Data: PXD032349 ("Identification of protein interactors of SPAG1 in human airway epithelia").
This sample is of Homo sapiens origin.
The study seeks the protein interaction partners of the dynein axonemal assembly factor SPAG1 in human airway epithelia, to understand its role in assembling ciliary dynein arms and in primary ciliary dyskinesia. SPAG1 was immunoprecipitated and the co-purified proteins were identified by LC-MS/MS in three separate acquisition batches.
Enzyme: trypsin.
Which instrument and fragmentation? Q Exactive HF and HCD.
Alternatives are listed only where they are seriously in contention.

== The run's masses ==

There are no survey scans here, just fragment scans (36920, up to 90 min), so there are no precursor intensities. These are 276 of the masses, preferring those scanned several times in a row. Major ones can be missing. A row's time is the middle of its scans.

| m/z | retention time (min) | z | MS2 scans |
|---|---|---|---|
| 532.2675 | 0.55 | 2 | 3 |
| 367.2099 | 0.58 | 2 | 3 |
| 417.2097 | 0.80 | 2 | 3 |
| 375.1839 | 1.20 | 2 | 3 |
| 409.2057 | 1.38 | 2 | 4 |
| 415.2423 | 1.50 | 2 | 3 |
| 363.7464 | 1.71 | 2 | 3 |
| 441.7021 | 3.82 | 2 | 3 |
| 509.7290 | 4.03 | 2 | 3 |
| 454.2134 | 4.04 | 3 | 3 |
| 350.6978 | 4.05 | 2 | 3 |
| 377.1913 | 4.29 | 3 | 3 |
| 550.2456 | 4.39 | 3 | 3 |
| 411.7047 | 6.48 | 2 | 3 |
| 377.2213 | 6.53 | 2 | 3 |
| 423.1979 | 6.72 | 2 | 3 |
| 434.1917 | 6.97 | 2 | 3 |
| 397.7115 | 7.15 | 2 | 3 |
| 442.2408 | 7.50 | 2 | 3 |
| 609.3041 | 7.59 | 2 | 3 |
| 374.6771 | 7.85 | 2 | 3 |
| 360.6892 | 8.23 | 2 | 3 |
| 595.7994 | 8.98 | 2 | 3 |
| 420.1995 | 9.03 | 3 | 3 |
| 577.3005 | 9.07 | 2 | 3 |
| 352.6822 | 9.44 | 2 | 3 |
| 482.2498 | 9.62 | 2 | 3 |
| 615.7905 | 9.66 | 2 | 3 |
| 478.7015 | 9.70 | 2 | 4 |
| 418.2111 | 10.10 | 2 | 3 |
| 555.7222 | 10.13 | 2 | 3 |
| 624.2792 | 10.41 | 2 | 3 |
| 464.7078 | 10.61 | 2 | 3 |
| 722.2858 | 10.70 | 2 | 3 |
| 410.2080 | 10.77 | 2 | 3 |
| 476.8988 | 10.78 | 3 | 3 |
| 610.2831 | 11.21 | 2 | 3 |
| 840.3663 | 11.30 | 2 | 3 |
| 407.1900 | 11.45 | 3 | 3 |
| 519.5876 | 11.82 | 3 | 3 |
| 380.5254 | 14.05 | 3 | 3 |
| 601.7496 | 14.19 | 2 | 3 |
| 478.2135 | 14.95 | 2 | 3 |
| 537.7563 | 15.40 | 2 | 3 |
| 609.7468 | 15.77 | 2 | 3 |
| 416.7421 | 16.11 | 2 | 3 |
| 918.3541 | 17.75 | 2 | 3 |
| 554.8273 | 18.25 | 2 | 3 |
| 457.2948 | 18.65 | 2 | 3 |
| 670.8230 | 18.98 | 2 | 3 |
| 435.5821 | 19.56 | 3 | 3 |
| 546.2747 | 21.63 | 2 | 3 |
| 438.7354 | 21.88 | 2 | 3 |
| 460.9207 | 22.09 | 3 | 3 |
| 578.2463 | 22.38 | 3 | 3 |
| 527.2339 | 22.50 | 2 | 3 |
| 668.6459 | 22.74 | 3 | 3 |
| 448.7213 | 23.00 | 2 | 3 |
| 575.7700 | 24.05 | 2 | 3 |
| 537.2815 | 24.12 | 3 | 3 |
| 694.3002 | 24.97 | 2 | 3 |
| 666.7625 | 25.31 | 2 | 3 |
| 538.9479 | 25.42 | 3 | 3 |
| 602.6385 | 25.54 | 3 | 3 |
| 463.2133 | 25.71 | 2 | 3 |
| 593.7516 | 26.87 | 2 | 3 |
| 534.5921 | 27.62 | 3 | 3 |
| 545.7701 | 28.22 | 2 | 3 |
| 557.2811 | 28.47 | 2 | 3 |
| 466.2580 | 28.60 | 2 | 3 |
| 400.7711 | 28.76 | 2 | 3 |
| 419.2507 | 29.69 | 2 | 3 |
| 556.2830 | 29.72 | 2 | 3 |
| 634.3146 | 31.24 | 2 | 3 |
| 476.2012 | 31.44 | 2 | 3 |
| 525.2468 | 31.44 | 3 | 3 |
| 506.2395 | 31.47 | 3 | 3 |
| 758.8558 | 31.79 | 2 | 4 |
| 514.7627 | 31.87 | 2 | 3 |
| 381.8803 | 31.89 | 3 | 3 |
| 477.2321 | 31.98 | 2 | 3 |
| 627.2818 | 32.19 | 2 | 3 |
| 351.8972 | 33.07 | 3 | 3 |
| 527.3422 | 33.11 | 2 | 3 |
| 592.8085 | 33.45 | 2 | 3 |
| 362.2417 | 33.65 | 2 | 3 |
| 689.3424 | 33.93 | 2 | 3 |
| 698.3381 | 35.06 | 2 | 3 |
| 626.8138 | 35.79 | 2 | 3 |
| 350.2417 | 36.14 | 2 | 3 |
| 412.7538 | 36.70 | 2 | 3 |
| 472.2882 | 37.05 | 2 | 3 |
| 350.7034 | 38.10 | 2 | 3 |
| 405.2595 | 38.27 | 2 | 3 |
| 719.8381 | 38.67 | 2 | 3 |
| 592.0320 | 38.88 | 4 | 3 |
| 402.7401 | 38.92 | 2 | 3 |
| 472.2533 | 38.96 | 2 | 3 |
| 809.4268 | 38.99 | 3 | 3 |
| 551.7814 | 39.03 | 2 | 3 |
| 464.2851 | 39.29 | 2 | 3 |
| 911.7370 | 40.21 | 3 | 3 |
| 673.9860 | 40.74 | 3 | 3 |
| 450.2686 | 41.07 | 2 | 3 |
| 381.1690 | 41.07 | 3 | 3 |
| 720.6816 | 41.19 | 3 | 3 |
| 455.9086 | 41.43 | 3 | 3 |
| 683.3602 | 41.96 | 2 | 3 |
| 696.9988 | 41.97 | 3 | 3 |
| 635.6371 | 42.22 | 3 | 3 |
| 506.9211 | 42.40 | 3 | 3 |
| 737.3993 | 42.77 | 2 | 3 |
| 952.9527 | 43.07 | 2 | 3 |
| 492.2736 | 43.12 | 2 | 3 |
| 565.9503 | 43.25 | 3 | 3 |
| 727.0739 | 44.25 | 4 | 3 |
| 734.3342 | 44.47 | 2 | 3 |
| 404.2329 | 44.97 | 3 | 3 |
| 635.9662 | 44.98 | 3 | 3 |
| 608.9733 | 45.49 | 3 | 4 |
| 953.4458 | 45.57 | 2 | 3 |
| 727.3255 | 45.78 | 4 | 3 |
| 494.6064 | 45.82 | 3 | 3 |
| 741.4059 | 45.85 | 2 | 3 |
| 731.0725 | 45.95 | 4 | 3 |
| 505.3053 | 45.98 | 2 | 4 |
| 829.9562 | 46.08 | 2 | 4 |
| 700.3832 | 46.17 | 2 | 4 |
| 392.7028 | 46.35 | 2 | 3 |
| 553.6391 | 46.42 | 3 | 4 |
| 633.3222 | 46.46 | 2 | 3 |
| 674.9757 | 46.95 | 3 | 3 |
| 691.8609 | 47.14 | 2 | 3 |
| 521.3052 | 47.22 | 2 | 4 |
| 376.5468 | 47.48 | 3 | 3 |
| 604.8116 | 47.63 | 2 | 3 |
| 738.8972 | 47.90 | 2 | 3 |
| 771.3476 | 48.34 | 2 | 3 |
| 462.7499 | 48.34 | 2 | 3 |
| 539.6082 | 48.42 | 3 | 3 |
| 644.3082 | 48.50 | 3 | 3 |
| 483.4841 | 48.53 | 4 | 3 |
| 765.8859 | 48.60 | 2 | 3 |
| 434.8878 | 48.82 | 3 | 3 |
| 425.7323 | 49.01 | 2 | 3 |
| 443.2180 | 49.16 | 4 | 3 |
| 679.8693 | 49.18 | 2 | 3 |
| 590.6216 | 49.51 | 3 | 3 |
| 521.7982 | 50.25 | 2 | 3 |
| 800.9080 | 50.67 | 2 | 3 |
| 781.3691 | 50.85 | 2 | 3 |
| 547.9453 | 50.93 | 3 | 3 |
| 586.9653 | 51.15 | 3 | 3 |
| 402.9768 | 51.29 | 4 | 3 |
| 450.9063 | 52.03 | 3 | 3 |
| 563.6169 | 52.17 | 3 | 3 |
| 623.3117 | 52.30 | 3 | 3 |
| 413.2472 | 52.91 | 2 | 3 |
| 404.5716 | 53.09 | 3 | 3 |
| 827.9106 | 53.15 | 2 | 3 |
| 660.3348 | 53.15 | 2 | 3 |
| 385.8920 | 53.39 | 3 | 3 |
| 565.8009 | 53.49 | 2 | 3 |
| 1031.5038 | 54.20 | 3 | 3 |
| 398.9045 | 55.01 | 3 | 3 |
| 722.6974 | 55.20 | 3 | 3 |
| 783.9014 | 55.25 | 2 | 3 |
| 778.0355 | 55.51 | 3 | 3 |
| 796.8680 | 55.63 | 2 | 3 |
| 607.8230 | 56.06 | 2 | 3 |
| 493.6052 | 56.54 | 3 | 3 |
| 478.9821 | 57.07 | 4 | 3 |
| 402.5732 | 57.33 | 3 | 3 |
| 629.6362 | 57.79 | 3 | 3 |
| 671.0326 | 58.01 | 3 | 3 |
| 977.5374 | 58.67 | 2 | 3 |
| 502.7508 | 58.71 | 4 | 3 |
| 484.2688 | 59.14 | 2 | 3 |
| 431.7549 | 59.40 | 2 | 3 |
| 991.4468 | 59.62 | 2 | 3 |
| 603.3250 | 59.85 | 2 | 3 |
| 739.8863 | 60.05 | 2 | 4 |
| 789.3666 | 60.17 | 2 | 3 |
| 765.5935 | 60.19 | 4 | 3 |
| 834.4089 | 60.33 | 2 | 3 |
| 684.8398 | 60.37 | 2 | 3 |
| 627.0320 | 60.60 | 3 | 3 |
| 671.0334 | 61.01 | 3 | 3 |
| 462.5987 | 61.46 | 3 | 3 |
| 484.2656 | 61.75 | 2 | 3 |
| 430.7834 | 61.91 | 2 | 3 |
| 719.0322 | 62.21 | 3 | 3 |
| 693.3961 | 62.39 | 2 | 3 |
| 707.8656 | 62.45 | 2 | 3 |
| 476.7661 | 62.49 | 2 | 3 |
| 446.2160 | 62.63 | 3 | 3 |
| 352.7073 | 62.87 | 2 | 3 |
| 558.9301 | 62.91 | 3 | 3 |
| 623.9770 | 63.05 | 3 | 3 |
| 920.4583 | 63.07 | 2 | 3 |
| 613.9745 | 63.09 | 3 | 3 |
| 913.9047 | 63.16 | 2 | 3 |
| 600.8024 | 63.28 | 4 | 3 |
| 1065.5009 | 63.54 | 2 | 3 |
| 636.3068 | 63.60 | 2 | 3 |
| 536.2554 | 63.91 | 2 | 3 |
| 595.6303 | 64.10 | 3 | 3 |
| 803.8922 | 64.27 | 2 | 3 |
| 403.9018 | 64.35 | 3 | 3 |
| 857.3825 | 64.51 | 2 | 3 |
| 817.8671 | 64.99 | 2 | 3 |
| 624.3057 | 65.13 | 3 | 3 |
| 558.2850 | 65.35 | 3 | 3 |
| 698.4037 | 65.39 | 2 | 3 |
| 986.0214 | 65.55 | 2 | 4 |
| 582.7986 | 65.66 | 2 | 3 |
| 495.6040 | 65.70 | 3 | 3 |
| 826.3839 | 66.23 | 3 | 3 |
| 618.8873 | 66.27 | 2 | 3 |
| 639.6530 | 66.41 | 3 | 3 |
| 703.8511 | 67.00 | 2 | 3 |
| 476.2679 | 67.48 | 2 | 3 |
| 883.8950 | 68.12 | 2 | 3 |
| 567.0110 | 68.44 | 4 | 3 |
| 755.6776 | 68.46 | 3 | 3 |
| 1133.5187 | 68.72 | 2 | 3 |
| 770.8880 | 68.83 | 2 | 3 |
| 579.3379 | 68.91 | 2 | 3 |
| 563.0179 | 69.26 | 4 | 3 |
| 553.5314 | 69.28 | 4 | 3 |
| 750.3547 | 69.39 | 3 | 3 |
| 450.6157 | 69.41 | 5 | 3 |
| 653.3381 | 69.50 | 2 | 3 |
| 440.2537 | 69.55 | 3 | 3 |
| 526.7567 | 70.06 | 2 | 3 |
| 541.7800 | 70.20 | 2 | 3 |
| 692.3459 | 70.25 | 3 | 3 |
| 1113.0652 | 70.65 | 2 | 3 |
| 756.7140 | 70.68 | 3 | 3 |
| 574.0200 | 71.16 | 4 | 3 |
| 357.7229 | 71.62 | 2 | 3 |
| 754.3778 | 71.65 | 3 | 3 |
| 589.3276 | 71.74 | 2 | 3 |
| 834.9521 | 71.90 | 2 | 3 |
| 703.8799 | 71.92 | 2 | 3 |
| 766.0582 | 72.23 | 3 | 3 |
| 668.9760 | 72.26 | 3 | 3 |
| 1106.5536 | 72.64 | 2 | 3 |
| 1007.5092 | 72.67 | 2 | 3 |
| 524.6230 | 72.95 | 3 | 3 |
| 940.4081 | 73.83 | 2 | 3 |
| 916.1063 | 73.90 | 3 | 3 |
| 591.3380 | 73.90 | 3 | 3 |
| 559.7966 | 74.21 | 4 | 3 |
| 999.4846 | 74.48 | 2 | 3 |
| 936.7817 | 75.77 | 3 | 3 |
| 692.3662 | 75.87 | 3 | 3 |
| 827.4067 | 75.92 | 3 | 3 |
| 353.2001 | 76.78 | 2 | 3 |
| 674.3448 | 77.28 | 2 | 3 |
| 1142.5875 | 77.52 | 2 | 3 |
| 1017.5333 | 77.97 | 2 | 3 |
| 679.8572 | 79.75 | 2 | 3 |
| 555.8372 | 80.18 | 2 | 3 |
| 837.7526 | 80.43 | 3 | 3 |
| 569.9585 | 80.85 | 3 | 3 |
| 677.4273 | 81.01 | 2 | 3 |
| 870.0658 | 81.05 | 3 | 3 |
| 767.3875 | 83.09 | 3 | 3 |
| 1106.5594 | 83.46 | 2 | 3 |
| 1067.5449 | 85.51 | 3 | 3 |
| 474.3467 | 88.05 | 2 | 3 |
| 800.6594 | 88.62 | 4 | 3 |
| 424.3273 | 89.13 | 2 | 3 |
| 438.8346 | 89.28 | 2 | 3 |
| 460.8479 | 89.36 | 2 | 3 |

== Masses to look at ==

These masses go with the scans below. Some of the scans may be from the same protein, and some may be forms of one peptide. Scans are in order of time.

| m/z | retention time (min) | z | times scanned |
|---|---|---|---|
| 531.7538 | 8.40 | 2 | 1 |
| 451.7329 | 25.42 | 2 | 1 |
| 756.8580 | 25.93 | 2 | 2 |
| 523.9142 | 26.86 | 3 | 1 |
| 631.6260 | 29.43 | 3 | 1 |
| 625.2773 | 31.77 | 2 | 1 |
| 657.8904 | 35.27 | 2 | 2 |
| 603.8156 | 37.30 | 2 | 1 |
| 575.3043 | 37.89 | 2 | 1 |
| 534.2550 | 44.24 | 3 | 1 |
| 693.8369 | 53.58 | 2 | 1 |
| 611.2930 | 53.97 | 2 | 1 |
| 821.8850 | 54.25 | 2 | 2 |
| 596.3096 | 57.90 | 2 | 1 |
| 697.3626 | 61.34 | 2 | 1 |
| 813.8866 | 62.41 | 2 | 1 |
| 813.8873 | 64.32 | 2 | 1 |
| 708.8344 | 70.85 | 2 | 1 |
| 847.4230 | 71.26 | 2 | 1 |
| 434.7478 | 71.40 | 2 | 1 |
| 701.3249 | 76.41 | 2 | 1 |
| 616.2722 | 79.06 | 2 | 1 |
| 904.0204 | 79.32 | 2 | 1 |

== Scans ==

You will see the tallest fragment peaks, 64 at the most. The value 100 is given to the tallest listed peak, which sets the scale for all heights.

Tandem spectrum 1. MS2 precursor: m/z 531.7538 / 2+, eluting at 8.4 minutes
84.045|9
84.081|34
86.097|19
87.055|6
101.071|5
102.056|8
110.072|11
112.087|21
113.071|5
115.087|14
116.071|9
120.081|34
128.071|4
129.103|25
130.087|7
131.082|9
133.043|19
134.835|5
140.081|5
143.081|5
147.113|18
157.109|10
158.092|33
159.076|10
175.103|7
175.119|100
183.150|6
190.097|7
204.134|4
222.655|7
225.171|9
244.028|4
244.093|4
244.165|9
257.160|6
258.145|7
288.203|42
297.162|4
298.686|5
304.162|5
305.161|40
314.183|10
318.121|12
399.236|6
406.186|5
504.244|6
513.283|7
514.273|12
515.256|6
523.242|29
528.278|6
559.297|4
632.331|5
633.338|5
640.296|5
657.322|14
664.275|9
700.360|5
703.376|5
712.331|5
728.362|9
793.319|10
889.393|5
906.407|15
Peaks accounted for: 175.119 is y1, 406.186 is y3, 664.275 is y5, 793.319 is y6, 906.407 is y7, 399.236 is b3, 528.278 is b4, 657.322 is b5, 728.362 is b6, 157.109 is y1-18, 158.092 is y1-17, 318.121 is y2-17, 640.296 is b5-17, 700.360 is a6, 523.242 is parent-17^2, 84.045 is imm(E-18), 86.097 is imm(L/I), 102.056 is imm(E), 112.087 is imm(R-17), 133.043 is imm(C(cam))
Top hit: RLEEEAC[+57.0215]R (0.99)
From: Unconventional myosin-X (MYO10, Q9HD67)

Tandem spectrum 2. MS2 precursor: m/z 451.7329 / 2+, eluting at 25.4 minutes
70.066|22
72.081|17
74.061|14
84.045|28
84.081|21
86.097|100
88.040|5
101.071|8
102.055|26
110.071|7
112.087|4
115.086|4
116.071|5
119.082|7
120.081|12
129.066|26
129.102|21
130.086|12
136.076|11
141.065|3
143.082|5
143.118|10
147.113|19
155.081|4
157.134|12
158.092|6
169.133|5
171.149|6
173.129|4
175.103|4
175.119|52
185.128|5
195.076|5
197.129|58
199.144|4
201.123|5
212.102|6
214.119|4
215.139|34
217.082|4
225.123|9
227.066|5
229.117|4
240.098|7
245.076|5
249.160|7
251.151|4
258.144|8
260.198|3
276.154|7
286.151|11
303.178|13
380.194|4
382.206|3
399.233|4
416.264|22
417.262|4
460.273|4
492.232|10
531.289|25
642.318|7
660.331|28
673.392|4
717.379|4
Peaks accounted for: 175.119 is y1, 303.178 is y2, 416.264 is y3, 531.289 is y4, 660.331 is y5, 158.092 is y1-17, 286.151 is y2-17, 399.233 is y3-17, 642.318 is y5-18, 225.123 is b2-18, 102.055 is a1, 215.139 is a2, 201.123 is internal DL-28, 217.082 is internal ED-28, 227.066 is internal ED-18, 229.117 is internal DL, 245.076 is internal ED, 84.045 is imm(E-18), 86.097 is imm(L/I), 88.040 is imm(D), 101.071 is imm(Q), 112.087 is imm(R-17)
Top hit: EIEDLQR (0.98)
From: Unconventional myosin-X (MYO10, Q9HD67)

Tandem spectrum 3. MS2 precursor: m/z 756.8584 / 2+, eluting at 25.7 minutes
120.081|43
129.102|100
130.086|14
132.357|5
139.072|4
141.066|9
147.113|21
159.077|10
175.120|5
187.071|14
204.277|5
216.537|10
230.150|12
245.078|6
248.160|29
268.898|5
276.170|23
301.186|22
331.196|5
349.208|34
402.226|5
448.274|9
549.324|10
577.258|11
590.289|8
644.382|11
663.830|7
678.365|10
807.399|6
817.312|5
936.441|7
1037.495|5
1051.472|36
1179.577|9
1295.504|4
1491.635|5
Peaks accounted for: 147.113 is y1, 248.160 is y2, 349.208 is y3, 448.274 is y4, 549.324 is y5, 678.365 is y6, 807.399 is y7, 936.441 is y8, 1051.472 is y9, 1179.577 is y10, 590.289 is y10^2, 663.830 is y11^2, 187.071 is b2, 577.258 is b5, 129.102 is y1-18, 130.086 is y1-17, 230.150 is y2-18, 331.196 is y3-18, 159.077 is a2, 245.078 is internal DE, 276.170 is internal FK, 120.081 is imm(F)
Top hit: GEFKDEEETVTTK (0.99)
From: Clathrin interactor 1 (CLINT1, Q14677)

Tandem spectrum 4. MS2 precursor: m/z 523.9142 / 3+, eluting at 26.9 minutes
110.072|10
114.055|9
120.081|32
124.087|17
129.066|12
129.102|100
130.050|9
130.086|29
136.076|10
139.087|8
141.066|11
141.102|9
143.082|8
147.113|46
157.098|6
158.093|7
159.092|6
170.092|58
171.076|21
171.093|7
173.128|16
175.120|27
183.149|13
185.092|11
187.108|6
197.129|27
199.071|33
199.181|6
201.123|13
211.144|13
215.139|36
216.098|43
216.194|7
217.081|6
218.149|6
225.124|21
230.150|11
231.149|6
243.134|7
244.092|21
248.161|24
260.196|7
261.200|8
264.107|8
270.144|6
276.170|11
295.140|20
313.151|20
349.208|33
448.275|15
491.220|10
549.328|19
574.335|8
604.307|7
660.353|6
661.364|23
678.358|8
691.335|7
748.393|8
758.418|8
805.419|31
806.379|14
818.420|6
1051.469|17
Relative to scan 3, this peptide measures about 57.02 Da heavier. Recurring here: that scan's y1, y2, y3, y4, y5, y6 and y9. Shifted by that mass: that scan's b2 to 244.092.
Peaks accounted for: 147.113 is y1, 248.161 is y2, 349.208 is y3, 448.275 is y4, 549.328 is y5, 678.358 is y6, 1051.469 is y9, 244.092 is b2, 129.102 is y1-18, 130.086 is y1-17, 230.150 is y2-18, 660.353 is y6-18, 216.098 is a2, 120.081 is imm(F)
Top hit: [+57.0215]-GEFKDEEETVTTK (0.65); GE[+57.0215]FKDEEETVTTK (0.05); other (0.30)
Too few site-determining ions to place the modification firmly.
From: Clathrin interactor 1 (CLINT1, Q14677), if the peptide is right

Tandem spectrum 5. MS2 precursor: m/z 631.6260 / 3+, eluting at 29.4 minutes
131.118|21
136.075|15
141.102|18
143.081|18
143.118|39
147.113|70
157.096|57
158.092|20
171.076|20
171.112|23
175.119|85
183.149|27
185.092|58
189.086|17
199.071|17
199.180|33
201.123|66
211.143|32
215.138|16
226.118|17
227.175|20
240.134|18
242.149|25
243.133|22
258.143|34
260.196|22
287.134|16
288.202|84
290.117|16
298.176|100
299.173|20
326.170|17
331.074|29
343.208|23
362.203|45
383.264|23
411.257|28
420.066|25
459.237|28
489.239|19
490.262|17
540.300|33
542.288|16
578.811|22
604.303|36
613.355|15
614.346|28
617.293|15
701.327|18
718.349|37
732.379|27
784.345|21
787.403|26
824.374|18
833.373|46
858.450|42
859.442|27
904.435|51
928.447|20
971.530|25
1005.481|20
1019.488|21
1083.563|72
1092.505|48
Peaks accounted for: 147.113 is y1, 362.203 is y3, 490.262 is y4, 604.303 is y5, 718.349 is y6, 833.373 is y7, 185.092 is b2, 298.176 is b3, 411.257 is b4, 540.300 is b5, 258.143 is y2-17, 701.327 is y6-17, 157.096 is a2, 383.264 is a4, 287.134 is internal TAN
Top hit: SPLIESTANM[+15.9949]DNNQSQK (0.99)
From: Protein phosphatase 1 regulatory subunit 12A (PPP1R12A, O14974)

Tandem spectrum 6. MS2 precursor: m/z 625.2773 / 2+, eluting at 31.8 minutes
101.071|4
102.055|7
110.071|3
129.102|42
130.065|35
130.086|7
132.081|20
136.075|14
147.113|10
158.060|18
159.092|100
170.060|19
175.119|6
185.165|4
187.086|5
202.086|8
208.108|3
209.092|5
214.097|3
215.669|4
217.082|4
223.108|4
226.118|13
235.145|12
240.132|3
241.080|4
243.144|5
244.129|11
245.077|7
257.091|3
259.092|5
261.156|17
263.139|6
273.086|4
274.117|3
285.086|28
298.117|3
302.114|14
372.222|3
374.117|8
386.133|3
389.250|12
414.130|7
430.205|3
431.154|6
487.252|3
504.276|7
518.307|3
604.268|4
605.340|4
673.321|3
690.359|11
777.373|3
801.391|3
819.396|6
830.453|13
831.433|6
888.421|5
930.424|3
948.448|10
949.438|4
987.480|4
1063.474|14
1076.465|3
Peaks accounted for: 147.113 is y1, 261.156 is y2, 389.250 is y3, 504.276 is y4, 690.359 is y5, 819.396 is y6, 948.448 is y7, 1063.474 is y8, 302.114 is b2, 431.154 is b3, 129.102 is y1-18, 130.086 is y1-17, 243.144 is y2-18, 244.129 is y2-17, 372.222 is y3-17, 487.252 is y4-17, 673.321 is y5-17, 801.391 is y6-18, 930.424 is y7-18, 274.117 is a2, 374.117 is internal DEE, 430.205 is internal WDK, 102.055 is imm(E), 159.092 is imm(W)
Top hit: WDEEWDKNK (0.99)
From: Clathrin interactor 1 (CLINT1, Q14677)

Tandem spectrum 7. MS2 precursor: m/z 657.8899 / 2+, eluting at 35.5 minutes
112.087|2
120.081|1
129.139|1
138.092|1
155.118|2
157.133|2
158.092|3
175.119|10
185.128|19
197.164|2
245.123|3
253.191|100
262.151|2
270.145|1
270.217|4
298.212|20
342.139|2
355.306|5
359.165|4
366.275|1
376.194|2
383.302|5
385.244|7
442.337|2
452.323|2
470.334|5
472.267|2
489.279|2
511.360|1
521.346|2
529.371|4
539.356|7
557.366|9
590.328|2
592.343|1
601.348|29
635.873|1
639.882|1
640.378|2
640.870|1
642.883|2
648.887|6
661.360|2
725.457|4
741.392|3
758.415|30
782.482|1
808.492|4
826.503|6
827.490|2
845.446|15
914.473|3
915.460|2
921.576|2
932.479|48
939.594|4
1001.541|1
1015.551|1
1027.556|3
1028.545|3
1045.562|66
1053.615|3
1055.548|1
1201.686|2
Peaks accounted for: none
Top hit: unassigned

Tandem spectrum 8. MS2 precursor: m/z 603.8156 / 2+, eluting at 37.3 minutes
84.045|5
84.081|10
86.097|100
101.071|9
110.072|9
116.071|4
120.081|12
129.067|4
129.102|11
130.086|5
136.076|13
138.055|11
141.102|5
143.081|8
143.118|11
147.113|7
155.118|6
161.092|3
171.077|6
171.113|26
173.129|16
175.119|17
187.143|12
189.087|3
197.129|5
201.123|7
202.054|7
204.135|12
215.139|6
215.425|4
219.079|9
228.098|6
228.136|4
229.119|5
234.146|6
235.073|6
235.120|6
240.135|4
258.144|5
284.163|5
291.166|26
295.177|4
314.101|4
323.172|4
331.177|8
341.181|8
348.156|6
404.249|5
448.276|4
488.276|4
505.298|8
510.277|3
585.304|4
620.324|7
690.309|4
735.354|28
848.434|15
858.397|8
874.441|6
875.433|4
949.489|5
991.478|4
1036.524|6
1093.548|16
Peaks accounted for: none
Top hit: none found

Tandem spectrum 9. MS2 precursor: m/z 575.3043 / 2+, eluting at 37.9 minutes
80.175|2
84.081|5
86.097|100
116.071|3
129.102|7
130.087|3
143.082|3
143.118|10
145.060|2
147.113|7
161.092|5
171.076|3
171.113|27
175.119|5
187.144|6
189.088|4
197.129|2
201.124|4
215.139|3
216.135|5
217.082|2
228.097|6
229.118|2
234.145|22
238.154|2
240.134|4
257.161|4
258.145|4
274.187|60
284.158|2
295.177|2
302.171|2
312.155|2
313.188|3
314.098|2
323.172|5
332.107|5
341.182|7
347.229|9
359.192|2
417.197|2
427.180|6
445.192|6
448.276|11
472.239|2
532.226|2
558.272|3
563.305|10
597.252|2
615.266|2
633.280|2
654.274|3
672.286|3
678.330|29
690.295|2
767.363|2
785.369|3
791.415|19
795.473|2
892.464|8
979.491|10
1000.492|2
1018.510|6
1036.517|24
Peaks accounted for: 147.113 is y1, 234.145 is y2, 347.229 is y3, 448.276 is y4, 563.305 is y5, 678.330 is y6, 791.415 is y7, 892.464 is y8, 979.491 is y9, 1036.517 is y10, 171.113 is b2, 258.145 is b3, 359.192 is b4, 129.102 is y1-18, 130.087 is y1-17, 216.135 is y2-18, 1018.510 is y10-18, 240.134 is b3-18, 341.182 is b4-18, 785.369 is b8-18, 143.118 is a2, 145.060 is internal GS, 161.092 is internal ST-28, 171.076 is internal ST-18, 187.144 is internal TI-28, 189.088 is internal ST, 197.129 is internal TI-18, 201.124 is internal IS, 215.139 is internal TI, 217.082 is internal DT, 229.118 is internal ID, 284.158 is internal STI-18, 302.171 is internal STI, 314.098 is internal DDT-18, 332.107 is internal DDT, 417.197 is internal STID, 445.192 is internal TIDD, 84.081 is imm(K-17), 86.097 is imm(L/I)
Top hit: IGSTIDDTISK (0.99)
From: Clathrin interactor 1 (CLINT1, Q14677)

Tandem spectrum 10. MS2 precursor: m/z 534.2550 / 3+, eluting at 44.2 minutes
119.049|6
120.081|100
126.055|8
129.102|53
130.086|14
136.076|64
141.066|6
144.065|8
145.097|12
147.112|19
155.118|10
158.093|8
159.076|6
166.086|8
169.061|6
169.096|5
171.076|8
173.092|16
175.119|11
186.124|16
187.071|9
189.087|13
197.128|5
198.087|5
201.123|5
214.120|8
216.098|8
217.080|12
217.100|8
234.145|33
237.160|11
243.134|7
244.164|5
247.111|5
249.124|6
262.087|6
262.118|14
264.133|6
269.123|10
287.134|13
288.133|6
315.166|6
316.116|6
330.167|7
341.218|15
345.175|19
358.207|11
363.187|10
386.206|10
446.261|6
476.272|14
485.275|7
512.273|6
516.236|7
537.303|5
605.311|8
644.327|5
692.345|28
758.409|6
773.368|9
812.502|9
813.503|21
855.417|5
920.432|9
Peaks accounted for: 147.112 is y1, 234.145 is y2, 363.187 is y3, 476.272 is y4, 605.311 is y5, 692.345 is y6, 855.417 is y7, 173.092 is b2, 287.134 is b3, 386.206 is b4, 485.275 is b5, 129.102 is y1-18, 130.086 is y1-17, 345.175 is y3-18, 269.123 is b3-18, 145.097 is a2, 358.207 is a4, 315.166 is internal TNV, 330.167 is internal SEI, 136.076 is imm(Y)
Top hit: ATNVVM[+15.9949]NYSEIESK (0.99)
From: Clathrin interactor 1 (CLINT1, Q14677)

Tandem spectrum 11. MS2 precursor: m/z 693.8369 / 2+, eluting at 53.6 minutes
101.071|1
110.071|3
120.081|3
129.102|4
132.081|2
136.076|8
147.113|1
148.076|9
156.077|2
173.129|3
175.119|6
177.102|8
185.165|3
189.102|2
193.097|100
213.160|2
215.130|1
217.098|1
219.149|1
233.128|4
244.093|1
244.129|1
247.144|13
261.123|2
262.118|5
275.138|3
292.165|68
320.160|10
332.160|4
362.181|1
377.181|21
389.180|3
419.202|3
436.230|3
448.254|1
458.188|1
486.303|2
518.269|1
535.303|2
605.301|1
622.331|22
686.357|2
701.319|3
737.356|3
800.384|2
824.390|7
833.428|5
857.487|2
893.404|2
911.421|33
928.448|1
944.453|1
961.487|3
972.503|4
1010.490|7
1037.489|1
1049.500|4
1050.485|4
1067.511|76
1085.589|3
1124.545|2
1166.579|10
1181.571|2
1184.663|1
Peaks accounted for: 175.119 is y1, 436.230 is y4, 535.303 is y5, 622.331 is y6, 737.356 is y7, 824.390 is y8, 911.421 is y9, 1010.490 is y10, 1067.511 is y11, 1166.579 is y12, 320.160 is b2, 377.181 is b3, 362.181 is y3-17, 419.202 is y4-17, 518.269 is y5-17, 605.301 is y6-17, 893.404 is y9-18, 1049.500 is y11-18, 1050.485 is y11-17, 193.097 is a1, 292.165 is a2, 244.129 is internal GVS, 262.118 is internal GGF, 120.081 is imm(F), 136.076 is imm(Y)
Top hit: [+57.0215]-YVGVSSDSVGGFR (0.85); other (0.15)
From: Clathrin interactor 1 (CLINT1, Q14677)

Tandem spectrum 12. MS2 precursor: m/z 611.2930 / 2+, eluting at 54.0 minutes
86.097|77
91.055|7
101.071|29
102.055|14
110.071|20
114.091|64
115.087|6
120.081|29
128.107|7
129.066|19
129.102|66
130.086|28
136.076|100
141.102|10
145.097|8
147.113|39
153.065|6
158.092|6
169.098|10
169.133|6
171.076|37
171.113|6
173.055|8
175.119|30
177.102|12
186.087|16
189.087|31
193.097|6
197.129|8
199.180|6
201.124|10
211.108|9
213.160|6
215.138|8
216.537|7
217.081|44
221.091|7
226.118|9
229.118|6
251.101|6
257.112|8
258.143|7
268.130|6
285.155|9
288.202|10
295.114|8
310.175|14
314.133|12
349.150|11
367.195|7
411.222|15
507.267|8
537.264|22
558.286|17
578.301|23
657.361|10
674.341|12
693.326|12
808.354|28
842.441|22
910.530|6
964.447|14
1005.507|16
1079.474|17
Peaks accounted for: 147.113 is y1, 310.175 is y2, 411.222 is y3, 558.286 is y4, 657.361 is y5, 842.441 is y7, 1005.507 is y8, 217.081 is b2, 129.102 is y1-18, 130.086 is y1-17, 189.087 is a2, 285.155 is internal GQV, 349.150 is internal YGQ, 101.071 is imm(Q), 120.081 is imm(F), 136.076 is imm(Y)
Top hit: TDYGQVFTYK (0.99)
From: Unconventional myosin-X (MYO10, Q9HD67)

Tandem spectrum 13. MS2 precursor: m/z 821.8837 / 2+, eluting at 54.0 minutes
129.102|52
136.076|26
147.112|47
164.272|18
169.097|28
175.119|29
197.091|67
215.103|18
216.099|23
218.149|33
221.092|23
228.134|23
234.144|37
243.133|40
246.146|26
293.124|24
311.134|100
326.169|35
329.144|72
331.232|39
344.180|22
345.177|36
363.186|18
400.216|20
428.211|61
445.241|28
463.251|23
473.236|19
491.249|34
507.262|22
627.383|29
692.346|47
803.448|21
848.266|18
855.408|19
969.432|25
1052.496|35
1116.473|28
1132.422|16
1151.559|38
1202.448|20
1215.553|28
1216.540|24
Compared with scan 10, the neutral mass is about 42.01 Da heavier. The peaks in common include scan 10's y1, y2, y3, y6 and y7. Shifted by that mass: scan 10's b2 to 215.103, b3 to 329.144, b4 to 428.211.
Peaks accounted for: 147.112 is y1, 234.144 is y2, 363.186 is y3, 692.346 is y6, 855.408 is y7, 1116.473 is y9, 1215.553 is y10, 215.103 is b2, 329.144 is b3, 428.211 is b4, 129.102 is y1-18, 345.177 is y3-18, 1151.559 is y10-64, 197.091 is b2-18, 311.134 is b3-18, 400.216 is a4, 216.099 is internal TN, 243.133 is internal EI, 136.076 is imm(Y)
Top hit: [+42.0106]-ATNVVM[+15.9949]NYSEIESK (0.90)
From: Clathrin interactor 1 (CLINT1, Q14677)

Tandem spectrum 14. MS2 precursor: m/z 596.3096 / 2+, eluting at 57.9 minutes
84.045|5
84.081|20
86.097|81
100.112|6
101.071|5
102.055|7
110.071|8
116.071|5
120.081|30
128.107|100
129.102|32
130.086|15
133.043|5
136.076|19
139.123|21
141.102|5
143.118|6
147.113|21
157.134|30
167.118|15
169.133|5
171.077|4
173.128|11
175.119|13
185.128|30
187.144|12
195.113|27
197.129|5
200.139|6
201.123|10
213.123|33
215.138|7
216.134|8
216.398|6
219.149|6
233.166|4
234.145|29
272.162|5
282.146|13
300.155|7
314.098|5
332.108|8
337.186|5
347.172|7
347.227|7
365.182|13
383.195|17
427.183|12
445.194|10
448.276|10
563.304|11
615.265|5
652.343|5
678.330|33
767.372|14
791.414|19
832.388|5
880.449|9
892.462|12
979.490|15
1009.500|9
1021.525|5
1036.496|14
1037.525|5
Compared with scan 9, the neutral mass is about 42.01 Da heavier. The peaks in common include scan 9's y2, y3, y4, y5, y6, y7, y8 and y9. Shifted by that mass: that scan's b2 to 213.123, b3 to 300.155.
Peaks accounted for: 147.113 is y1, 234.145 is y2, 347.227 is y3, 448.276 is y4, 563.304 is y5, 678.330 is y6, 791.414 is y7, 892.462 is y8, 979.490 is y9, 213.123 is b2, 300.155 is b3, 129.102 is y1-18, 130.086 is y1-17, 216.134 is y2-18, 195.113 is b2-18, 282.146 is b3-18, 383.195 is b4-18, 128.107 is a1, 185.128 is a2, 272.162 is a3, 173.128 is internal IS-28, 187.144 is internal TI-28, 197.129 is internal TI-18, 201.123 is internal IS, 215.138 is internal TI, 314.098 is internal DDT-18, 332.108 is internal DDT, 445.194 is internal TIDD, 84.081 is imm(K-17), 86.097 is imm(L/I)
Top hit: [+42.0106]-IGSTIDDTISK (0.85); other (0.15)
From: Clathrin interactor 1 (CLINT1, Q14677)

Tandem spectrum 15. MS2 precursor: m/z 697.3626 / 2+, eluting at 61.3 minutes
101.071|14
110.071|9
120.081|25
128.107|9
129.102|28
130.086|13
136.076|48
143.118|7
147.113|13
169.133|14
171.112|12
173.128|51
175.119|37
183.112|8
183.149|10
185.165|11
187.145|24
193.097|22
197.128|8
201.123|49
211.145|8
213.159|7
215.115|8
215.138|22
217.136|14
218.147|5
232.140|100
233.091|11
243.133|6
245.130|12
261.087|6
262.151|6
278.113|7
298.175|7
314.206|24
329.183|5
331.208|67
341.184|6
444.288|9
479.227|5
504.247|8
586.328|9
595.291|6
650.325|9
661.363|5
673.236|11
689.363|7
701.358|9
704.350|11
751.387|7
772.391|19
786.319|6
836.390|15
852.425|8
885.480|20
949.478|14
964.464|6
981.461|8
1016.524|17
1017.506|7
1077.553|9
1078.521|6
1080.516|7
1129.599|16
Peaks accounted for: 175.119 is y1, 262.151 is y2, 650.325 is y5, 836.390 is y7, 949.478 is y8, 1080.516 is y9, 201.123 is b2, 314.206 is b3, 586.328 is y5-64, 701.358 is y6-64, 772.391 is y7-64, 885.480 is y8-64, 1016.524 is y9-64, 1129.599 is y10-64, 183.112 is b2-18, 173.128 is a2, 101.071 is imm(Q)
Top hit: TVLMLADQM[+15.9949]ISR (0.99)
From: Casein kinase I isoform alpha (CSNK1A1, P48729) (or a close relative)

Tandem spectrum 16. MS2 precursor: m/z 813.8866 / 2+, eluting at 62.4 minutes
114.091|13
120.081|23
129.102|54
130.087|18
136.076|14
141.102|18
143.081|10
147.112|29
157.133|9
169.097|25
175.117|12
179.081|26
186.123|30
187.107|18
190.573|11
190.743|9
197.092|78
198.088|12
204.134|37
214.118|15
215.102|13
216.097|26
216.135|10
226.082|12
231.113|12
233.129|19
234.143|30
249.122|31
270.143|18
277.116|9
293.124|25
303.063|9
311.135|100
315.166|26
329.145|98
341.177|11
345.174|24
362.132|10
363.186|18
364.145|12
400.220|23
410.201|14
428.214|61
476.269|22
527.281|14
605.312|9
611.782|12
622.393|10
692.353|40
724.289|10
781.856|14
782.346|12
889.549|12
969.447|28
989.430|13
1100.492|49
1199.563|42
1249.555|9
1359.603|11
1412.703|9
Against scan 13, the neutral mass is about 15.99 Da lighter. Recurring here: that scan's b2, b3, b4, y1, y2 and y3. Moved by the same mass: scan 13's y9 to 1100.492, y10 to 1199.563.
Peaks accounted for: 147.112 is y1, 234.143 is y2, 363.186 is y3, 476.269 is y4, 605.312 is y5, 969.447 is y8, 1100.492 is y9, 1199.563 is y10, 215.102 is b2, 329.145 is b3, 428.214 is b4, 527.281 is b5, 129.102 is y1-18, 130.087 is y1-17, 216.135 is y2-18, 345.174 is y3-18, 197.092 is b2-18, 311.135 is b3-18, 410.201 is b4-18, 187.107 is a2, 400.220 is a4, 186.123 is internal NV-28, 198.088 is internal TN-18, 214.118 is internal NV, 216.097 is internal TN, 315.166 is internal TNV, 136.076 is imm(Y)
Top hit: [+42.0106]-ATNVVMNYSEIESK (0.90)
From: Clathrin interactor 1 (CLINT1, Q14677)

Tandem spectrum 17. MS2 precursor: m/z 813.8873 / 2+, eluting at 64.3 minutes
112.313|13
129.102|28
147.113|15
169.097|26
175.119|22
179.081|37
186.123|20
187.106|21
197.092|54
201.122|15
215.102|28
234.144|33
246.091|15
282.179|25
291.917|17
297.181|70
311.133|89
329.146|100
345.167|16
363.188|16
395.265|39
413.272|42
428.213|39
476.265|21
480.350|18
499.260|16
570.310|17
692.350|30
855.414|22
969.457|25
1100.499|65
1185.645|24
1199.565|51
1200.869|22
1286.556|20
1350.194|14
Same precursor as scan 16, but 2 min later. Recurring here: that scan's b4, y1, y2, y3, y4, y8, y9 and y10.
Peaks accounted for: 147.113 is y1, 234.144 is y2, 363.188 is y3, 476.265 is y4, 692.350 is y6, 855.414 is y7, 969.457 is y8, 1100.499 is y9, 1199.565 is y10, 215.102 is b2, 329.146 is b3, 428.213 is b4, 129.102 is y1-18, 197.092 is b2-18, 311.133 is b3-18, 187.106 is a2, 246.091 is internal MN
Top hit: [+42.0106]-ATNVVMNYSEIESK (0.85); other (0.15)
From: Clathrin interactor 1 (CLINT1, Q14677)

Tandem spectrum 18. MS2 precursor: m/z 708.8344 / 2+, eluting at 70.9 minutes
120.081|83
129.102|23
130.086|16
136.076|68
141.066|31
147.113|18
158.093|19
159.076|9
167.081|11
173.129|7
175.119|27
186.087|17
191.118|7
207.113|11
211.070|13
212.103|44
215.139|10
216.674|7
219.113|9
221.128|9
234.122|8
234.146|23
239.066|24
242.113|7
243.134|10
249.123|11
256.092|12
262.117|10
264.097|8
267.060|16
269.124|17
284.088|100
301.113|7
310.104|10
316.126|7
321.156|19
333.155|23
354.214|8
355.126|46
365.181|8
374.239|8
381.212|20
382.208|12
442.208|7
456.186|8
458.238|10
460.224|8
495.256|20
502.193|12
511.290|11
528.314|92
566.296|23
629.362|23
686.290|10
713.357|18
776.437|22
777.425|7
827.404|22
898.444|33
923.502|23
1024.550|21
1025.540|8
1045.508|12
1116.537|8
Peaks accounted for: 147.113 is y1, 234.146 is y2, 381.212 is y3, 495.256 is y4, 566.296 is y5, 713.357 is y6, 827.404 is y7, 898.444 is y8, 1045.508 is y9, 1116.537 is y10, 186.087 is b1, 301.113 is b2, 129.102 is y1-18, 130.086 is y1-17, 284.088 is b2-17, 355.126 is b3-17, 502.193 is b4-17, 686.290 is b6-18, 158.093 is a1, 191.118 is internal AF-28, 219.113 is internal AF, 234.122 is internal NF-28, 262.117 is internal NF, 333.155 is internal FAN, 120.081 is imm(F)
Top hit: [+57.0215]-QDAFANFANFSK (0.70); QD[+57.0215]AFANFANFSK (0.15); other (0.15)
Too few site-determining ions to place the modification firmly.
From: Clathrin interactor 1 (CLINT1, Q14677)

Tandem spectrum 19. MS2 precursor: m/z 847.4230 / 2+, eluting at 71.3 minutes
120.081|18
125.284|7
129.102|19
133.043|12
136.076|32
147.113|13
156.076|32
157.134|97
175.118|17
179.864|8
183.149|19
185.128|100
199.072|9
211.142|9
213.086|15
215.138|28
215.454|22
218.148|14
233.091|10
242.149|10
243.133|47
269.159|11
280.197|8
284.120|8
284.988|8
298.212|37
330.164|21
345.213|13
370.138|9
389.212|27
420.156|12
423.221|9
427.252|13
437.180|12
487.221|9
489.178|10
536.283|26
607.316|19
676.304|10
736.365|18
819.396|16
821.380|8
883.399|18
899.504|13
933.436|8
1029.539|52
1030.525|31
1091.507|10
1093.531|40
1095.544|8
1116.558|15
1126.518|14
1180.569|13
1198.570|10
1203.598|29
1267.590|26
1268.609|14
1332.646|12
Peaks accounted for: 147.113 is y1, 218.148 is y2, 389.212 is y4, 536.283 is y5, 607.316 is y6, 736.365 is y7, 883.399 is y8, 1093.531 is y10, 1180.569 is y11, 1267.590 is y12, 185.128 is b2, 298.212 is b3, 427.252 is b4, 129.102 is y1-18, 819.396 is y8-64, 1029.539 is y10-64, 1203.598 is y12-64, 1332.646 is y13-64, 280.197 is b3-18, 157.134 is a2, 183.149 is internal PI-28, 211.142 is internal PI, 215.138 is internal LE-28, 243.133 is internal LE, 330.164 is internal LES, 487.221 is internal PIM[+15.9949]E, 120.081 is imm(F)
Top hit: AILESSPIM[+15.9949]EAFGNAK (0.99)
From: Unconventional myosin-X (MYO10, Q9HD67)

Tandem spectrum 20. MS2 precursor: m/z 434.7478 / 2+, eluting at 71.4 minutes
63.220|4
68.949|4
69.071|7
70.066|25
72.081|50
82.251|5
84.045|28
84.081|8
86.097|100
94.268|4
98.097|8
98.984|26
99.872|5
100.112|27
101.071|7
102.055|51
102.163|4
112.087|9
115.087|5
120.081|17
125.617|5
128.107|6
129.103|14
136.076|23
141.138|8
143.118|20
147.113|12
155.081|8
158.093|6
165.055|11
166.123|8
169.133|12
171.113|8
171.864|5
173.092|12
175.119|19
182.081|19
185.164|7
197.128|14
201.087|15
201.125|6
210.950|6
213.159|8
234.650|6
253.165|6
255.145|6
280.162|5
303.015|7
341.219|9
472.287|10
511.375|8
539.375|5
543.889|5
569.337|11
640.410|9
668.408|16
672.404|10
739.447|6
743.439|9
Peaks accounted for: 147.113 is y1, 569.337 is y5, 668.408 is y6, 739.447 is y7, 201.087 is b2, 129.103 is y1-18, 102.055 is a1, 173.092 is a2, 72.081 is imm(V), 84.045 is imm(E-18), 84.081 is imm(K-17), 86.097 is imm(L/I)
Top hit: EAVATLHK (0.50); other (0.50)
From: Cohesin subunit SA-1 (STAG1, Q8WVM7), if the peptide is right

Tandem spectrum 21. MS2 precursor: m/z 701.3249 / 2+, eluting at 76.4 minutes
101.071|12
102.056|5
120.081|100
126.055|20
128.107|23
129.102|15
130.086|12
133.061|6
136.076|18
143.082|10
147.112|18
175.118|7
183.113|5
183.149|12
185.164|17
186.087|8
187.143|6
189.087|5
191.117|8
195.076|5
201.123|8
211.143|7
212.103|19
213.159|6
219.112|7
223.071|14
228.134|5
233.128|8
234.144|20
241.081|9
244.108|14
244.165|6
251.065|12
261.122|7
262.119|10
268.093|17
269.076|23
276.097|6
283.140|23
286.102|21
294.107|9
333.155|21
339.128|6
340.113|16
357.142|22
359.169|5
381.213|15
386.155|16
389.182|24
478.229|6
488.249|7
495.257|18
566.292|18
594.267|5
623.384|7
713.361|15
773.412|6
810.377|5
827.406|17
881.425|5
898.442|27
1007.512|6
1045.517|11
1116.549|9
Peaks accounted for: 147.112 is y1, 234.144 is y2, 381.213 is y3, 495.257 is y4, 566.292 is y5, 713.361 is y6, 827.406 is y7, 898.442 is y8, 1045.517 is y9, 1116.549 is y10, 286.102 is b2, 357.142 is b3, 129.102 is y1-18, 130.086 is y1-17, 478.229 is y4-17, 810.377 is y7-17, 881.425 is y8-17, 268.093 is b2-18, 269.076 is b2-17, 339.128 is b3-18, 340.113 is b3-17, 143.082 is a1, 186.087 is internal AN, 191.117 is internal AF-28, 219.112 is internal AF, 262.119 is internal NF, 333.155 is internal FAN, 101.071 is imm(Q), 120.081 is imm(F)
Top hit: [+42.0106]-QDAFANFANFSK (0.75); other (0.25)
From: Clathrin interactor 1 (CLINT1, Q14677), if the peptide is right

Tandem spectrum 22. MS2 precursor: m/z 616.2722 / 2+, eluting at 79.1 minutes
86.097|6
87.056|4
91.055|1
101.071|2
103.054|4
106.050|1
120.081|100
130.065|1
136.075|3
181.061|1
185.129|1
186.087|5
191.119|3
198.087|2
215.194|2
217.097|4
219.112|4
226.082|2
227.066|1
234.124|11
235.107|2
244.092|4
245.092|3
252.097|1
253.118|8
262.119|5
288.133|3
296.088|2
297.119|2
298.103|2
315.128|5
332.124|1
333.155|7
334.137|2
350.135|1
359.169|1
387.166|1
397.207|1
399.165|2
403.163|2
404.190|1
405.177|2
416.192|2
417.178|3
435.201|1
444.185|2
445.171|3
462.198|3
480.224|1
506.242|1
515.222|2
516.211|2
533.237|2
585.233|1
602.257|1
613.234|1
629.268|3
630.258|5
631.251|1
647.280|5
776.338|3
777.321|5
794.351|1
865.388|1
Peaks accounted for: 106.050 is y1, 253.118 is y2, 244.092 is b2, 315.128 is b3, 462.198 is b4, 533.237 is b5, 647.280 is b6, 794.351 is b7, 865.388 is b8, 235.107 is y2-18, 350.135 is y3-17, 226.082 is b2-18, 227.066 is b2-17, 297.119 is b3-18, 298.103 is b3-17, 444.185 is b4-18, 445.171 is b4-17, 515.222 is b5-18, 516.211 is b5-17, 629.268 is b6-18, 630.258 is b6-17, 776.338 is b7-18, 777.321 is b7-17, 101.071 is a1, 186.087 is internal AN, 191.119 is internal AF-28, 219.112 is internal AF, 234.124 is internal NF-28, 262.119 is internal NF, 333.155 is internal FAN, 405.177 is internal DAFA, 480.224 is internal FANF, 87.056 is imm(N), 120.081 is imm(F)
Top hit: QDAFANFANFS (0.99)
From: Clathrin interactor 1 (CLINT1, Q14677)

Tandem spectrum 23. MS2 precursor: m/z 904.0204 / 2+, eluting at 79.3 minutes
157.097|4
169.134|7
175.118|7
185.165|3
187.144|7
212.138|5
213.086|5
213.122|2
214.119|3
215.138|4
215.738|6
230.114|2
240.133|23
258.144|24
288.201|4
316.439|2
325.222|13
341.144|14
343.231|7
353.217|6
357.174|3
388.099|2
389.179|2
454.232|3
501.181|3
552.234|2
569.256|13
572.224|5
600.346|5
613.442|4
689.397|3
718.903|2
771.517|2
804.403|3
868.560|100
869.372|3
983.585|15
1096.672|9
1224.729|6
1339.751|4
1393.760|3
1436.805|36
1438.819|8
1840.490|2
Peaks accounted for: 175.118 is y1, 288.201 is y2, 613.442 is y5, 771.517 is y7, 868.560 is y8, 983.585 is y9, 1096.672 is y10, 1224.729 is y11, 1339.751 is y12, 1436.805 is y13, 718.903 is y13^2, 157.097 is b2, 258.144 is b3, 240.133 is b3-18, 353.217 is b4-18, 187.144 is internal TI-28, 213.086 is internal PD, 215.138 is internal TI, 341.144 is internal PDQ, 357.174 is internal DQL, 454.232 is internal IPDQ, 569.256 is internal PDQLD
Top hit: VGTIPDQLDPGTLIVIR (0.99)
From: Galectin-8 (LGALS8, O00214)

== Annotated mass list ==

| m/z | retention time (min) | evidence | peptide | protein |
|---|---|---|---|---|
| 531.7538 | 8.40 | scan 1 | RLEEEAC[+57.0215]R | MYO10 |
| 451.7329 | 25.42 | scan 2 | EIEDLQR | MYO10 |
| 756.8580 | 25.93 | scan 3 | GEFKDEEETVTTK | CLINT1 |
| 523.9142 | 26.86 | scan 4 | [+57.0215]-GEFKDEEETVTTK (uncertain) | CLINT1, if the peptide is right |
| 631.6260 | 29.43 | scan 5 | SPLIESTANM[+15.9949]DNNQSQK | PPP1R12A |
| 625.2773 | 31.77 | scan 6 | WDEEWDKNK | CLINT1 |
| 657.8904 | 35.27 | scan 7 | not assigned | - |
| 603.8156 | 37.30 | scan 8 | not assigned | - |
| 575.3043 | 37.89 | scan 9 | IGSTIDDTISK | CLINT1 |
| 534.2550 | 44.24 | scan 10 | ATNVVM[+15.9949]NYSEIESK | CLINT1 |
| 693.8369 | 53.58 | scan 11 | [+57.0215]-YVGVSSDSVGGFR | CLINT1 |
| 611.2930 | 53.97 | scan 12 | TDYGQVFTYK | MYO10 |
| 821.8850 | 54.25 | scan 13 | [+42.0106]-ATNVVM[+15.9949]NYSEIESK | CLINT1 |
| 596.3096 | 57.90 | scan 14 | [+42.0106]-IGSTIDDTISK | CLINT1 |
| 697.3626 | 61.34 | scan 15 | TVLMLADQM[+15.9949]ISR | CSNK1A1 (or a close relative) |
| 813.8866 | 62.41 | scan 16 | [+42.0106]-ATNVVMNYSEIESK | CLINT1 |
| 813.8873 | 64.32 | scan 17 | [+42.0106]-ATNVVMNYSEIESK | CLINT1 |
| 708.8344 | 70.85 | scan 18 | [+57.0215]-QDAFANFANFSK (site uncertain) | CLINT1 |
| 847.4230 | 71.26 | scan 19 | AILESSPIM[+15.9949]EAFGNAK | MYO10 |
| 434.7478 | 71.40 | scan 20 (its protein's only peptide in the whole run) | EAVATLHK (only a guess) | STAG1, if the peptide is right (rests on one peptide) |
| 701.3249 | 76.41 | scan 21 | [+42.0106]-QDAFANFANFSK (uncertain) | CLINT1, if the peptide is right |
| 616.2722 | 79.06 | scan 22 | QDAFANFANFS | CLINT1 |
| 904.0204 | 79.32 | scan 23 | VGTIPDQLDPGTLIVIR | LGALS8 |

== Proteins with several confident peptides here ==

- Scans 1, 2, 12 and 19: 4 peptides of Unconventional myosin-X (MYO10, Q9HD67). These scans cover residues 36-45, 196-211, 896-902 and 929-936 of its 2058 residues.
- Scans 3, 6, 9, 10, 11, 13, 14, 16, 17, 18 and 22: 7 peptides of Clathrin interactor 1 (CLINT1, Q14677). These scans cover residues 14-27, 159-171, 184-192, 208-218, 248-260 and 614-625 of its 625 residues. Scans 4 and 21 may belong here too.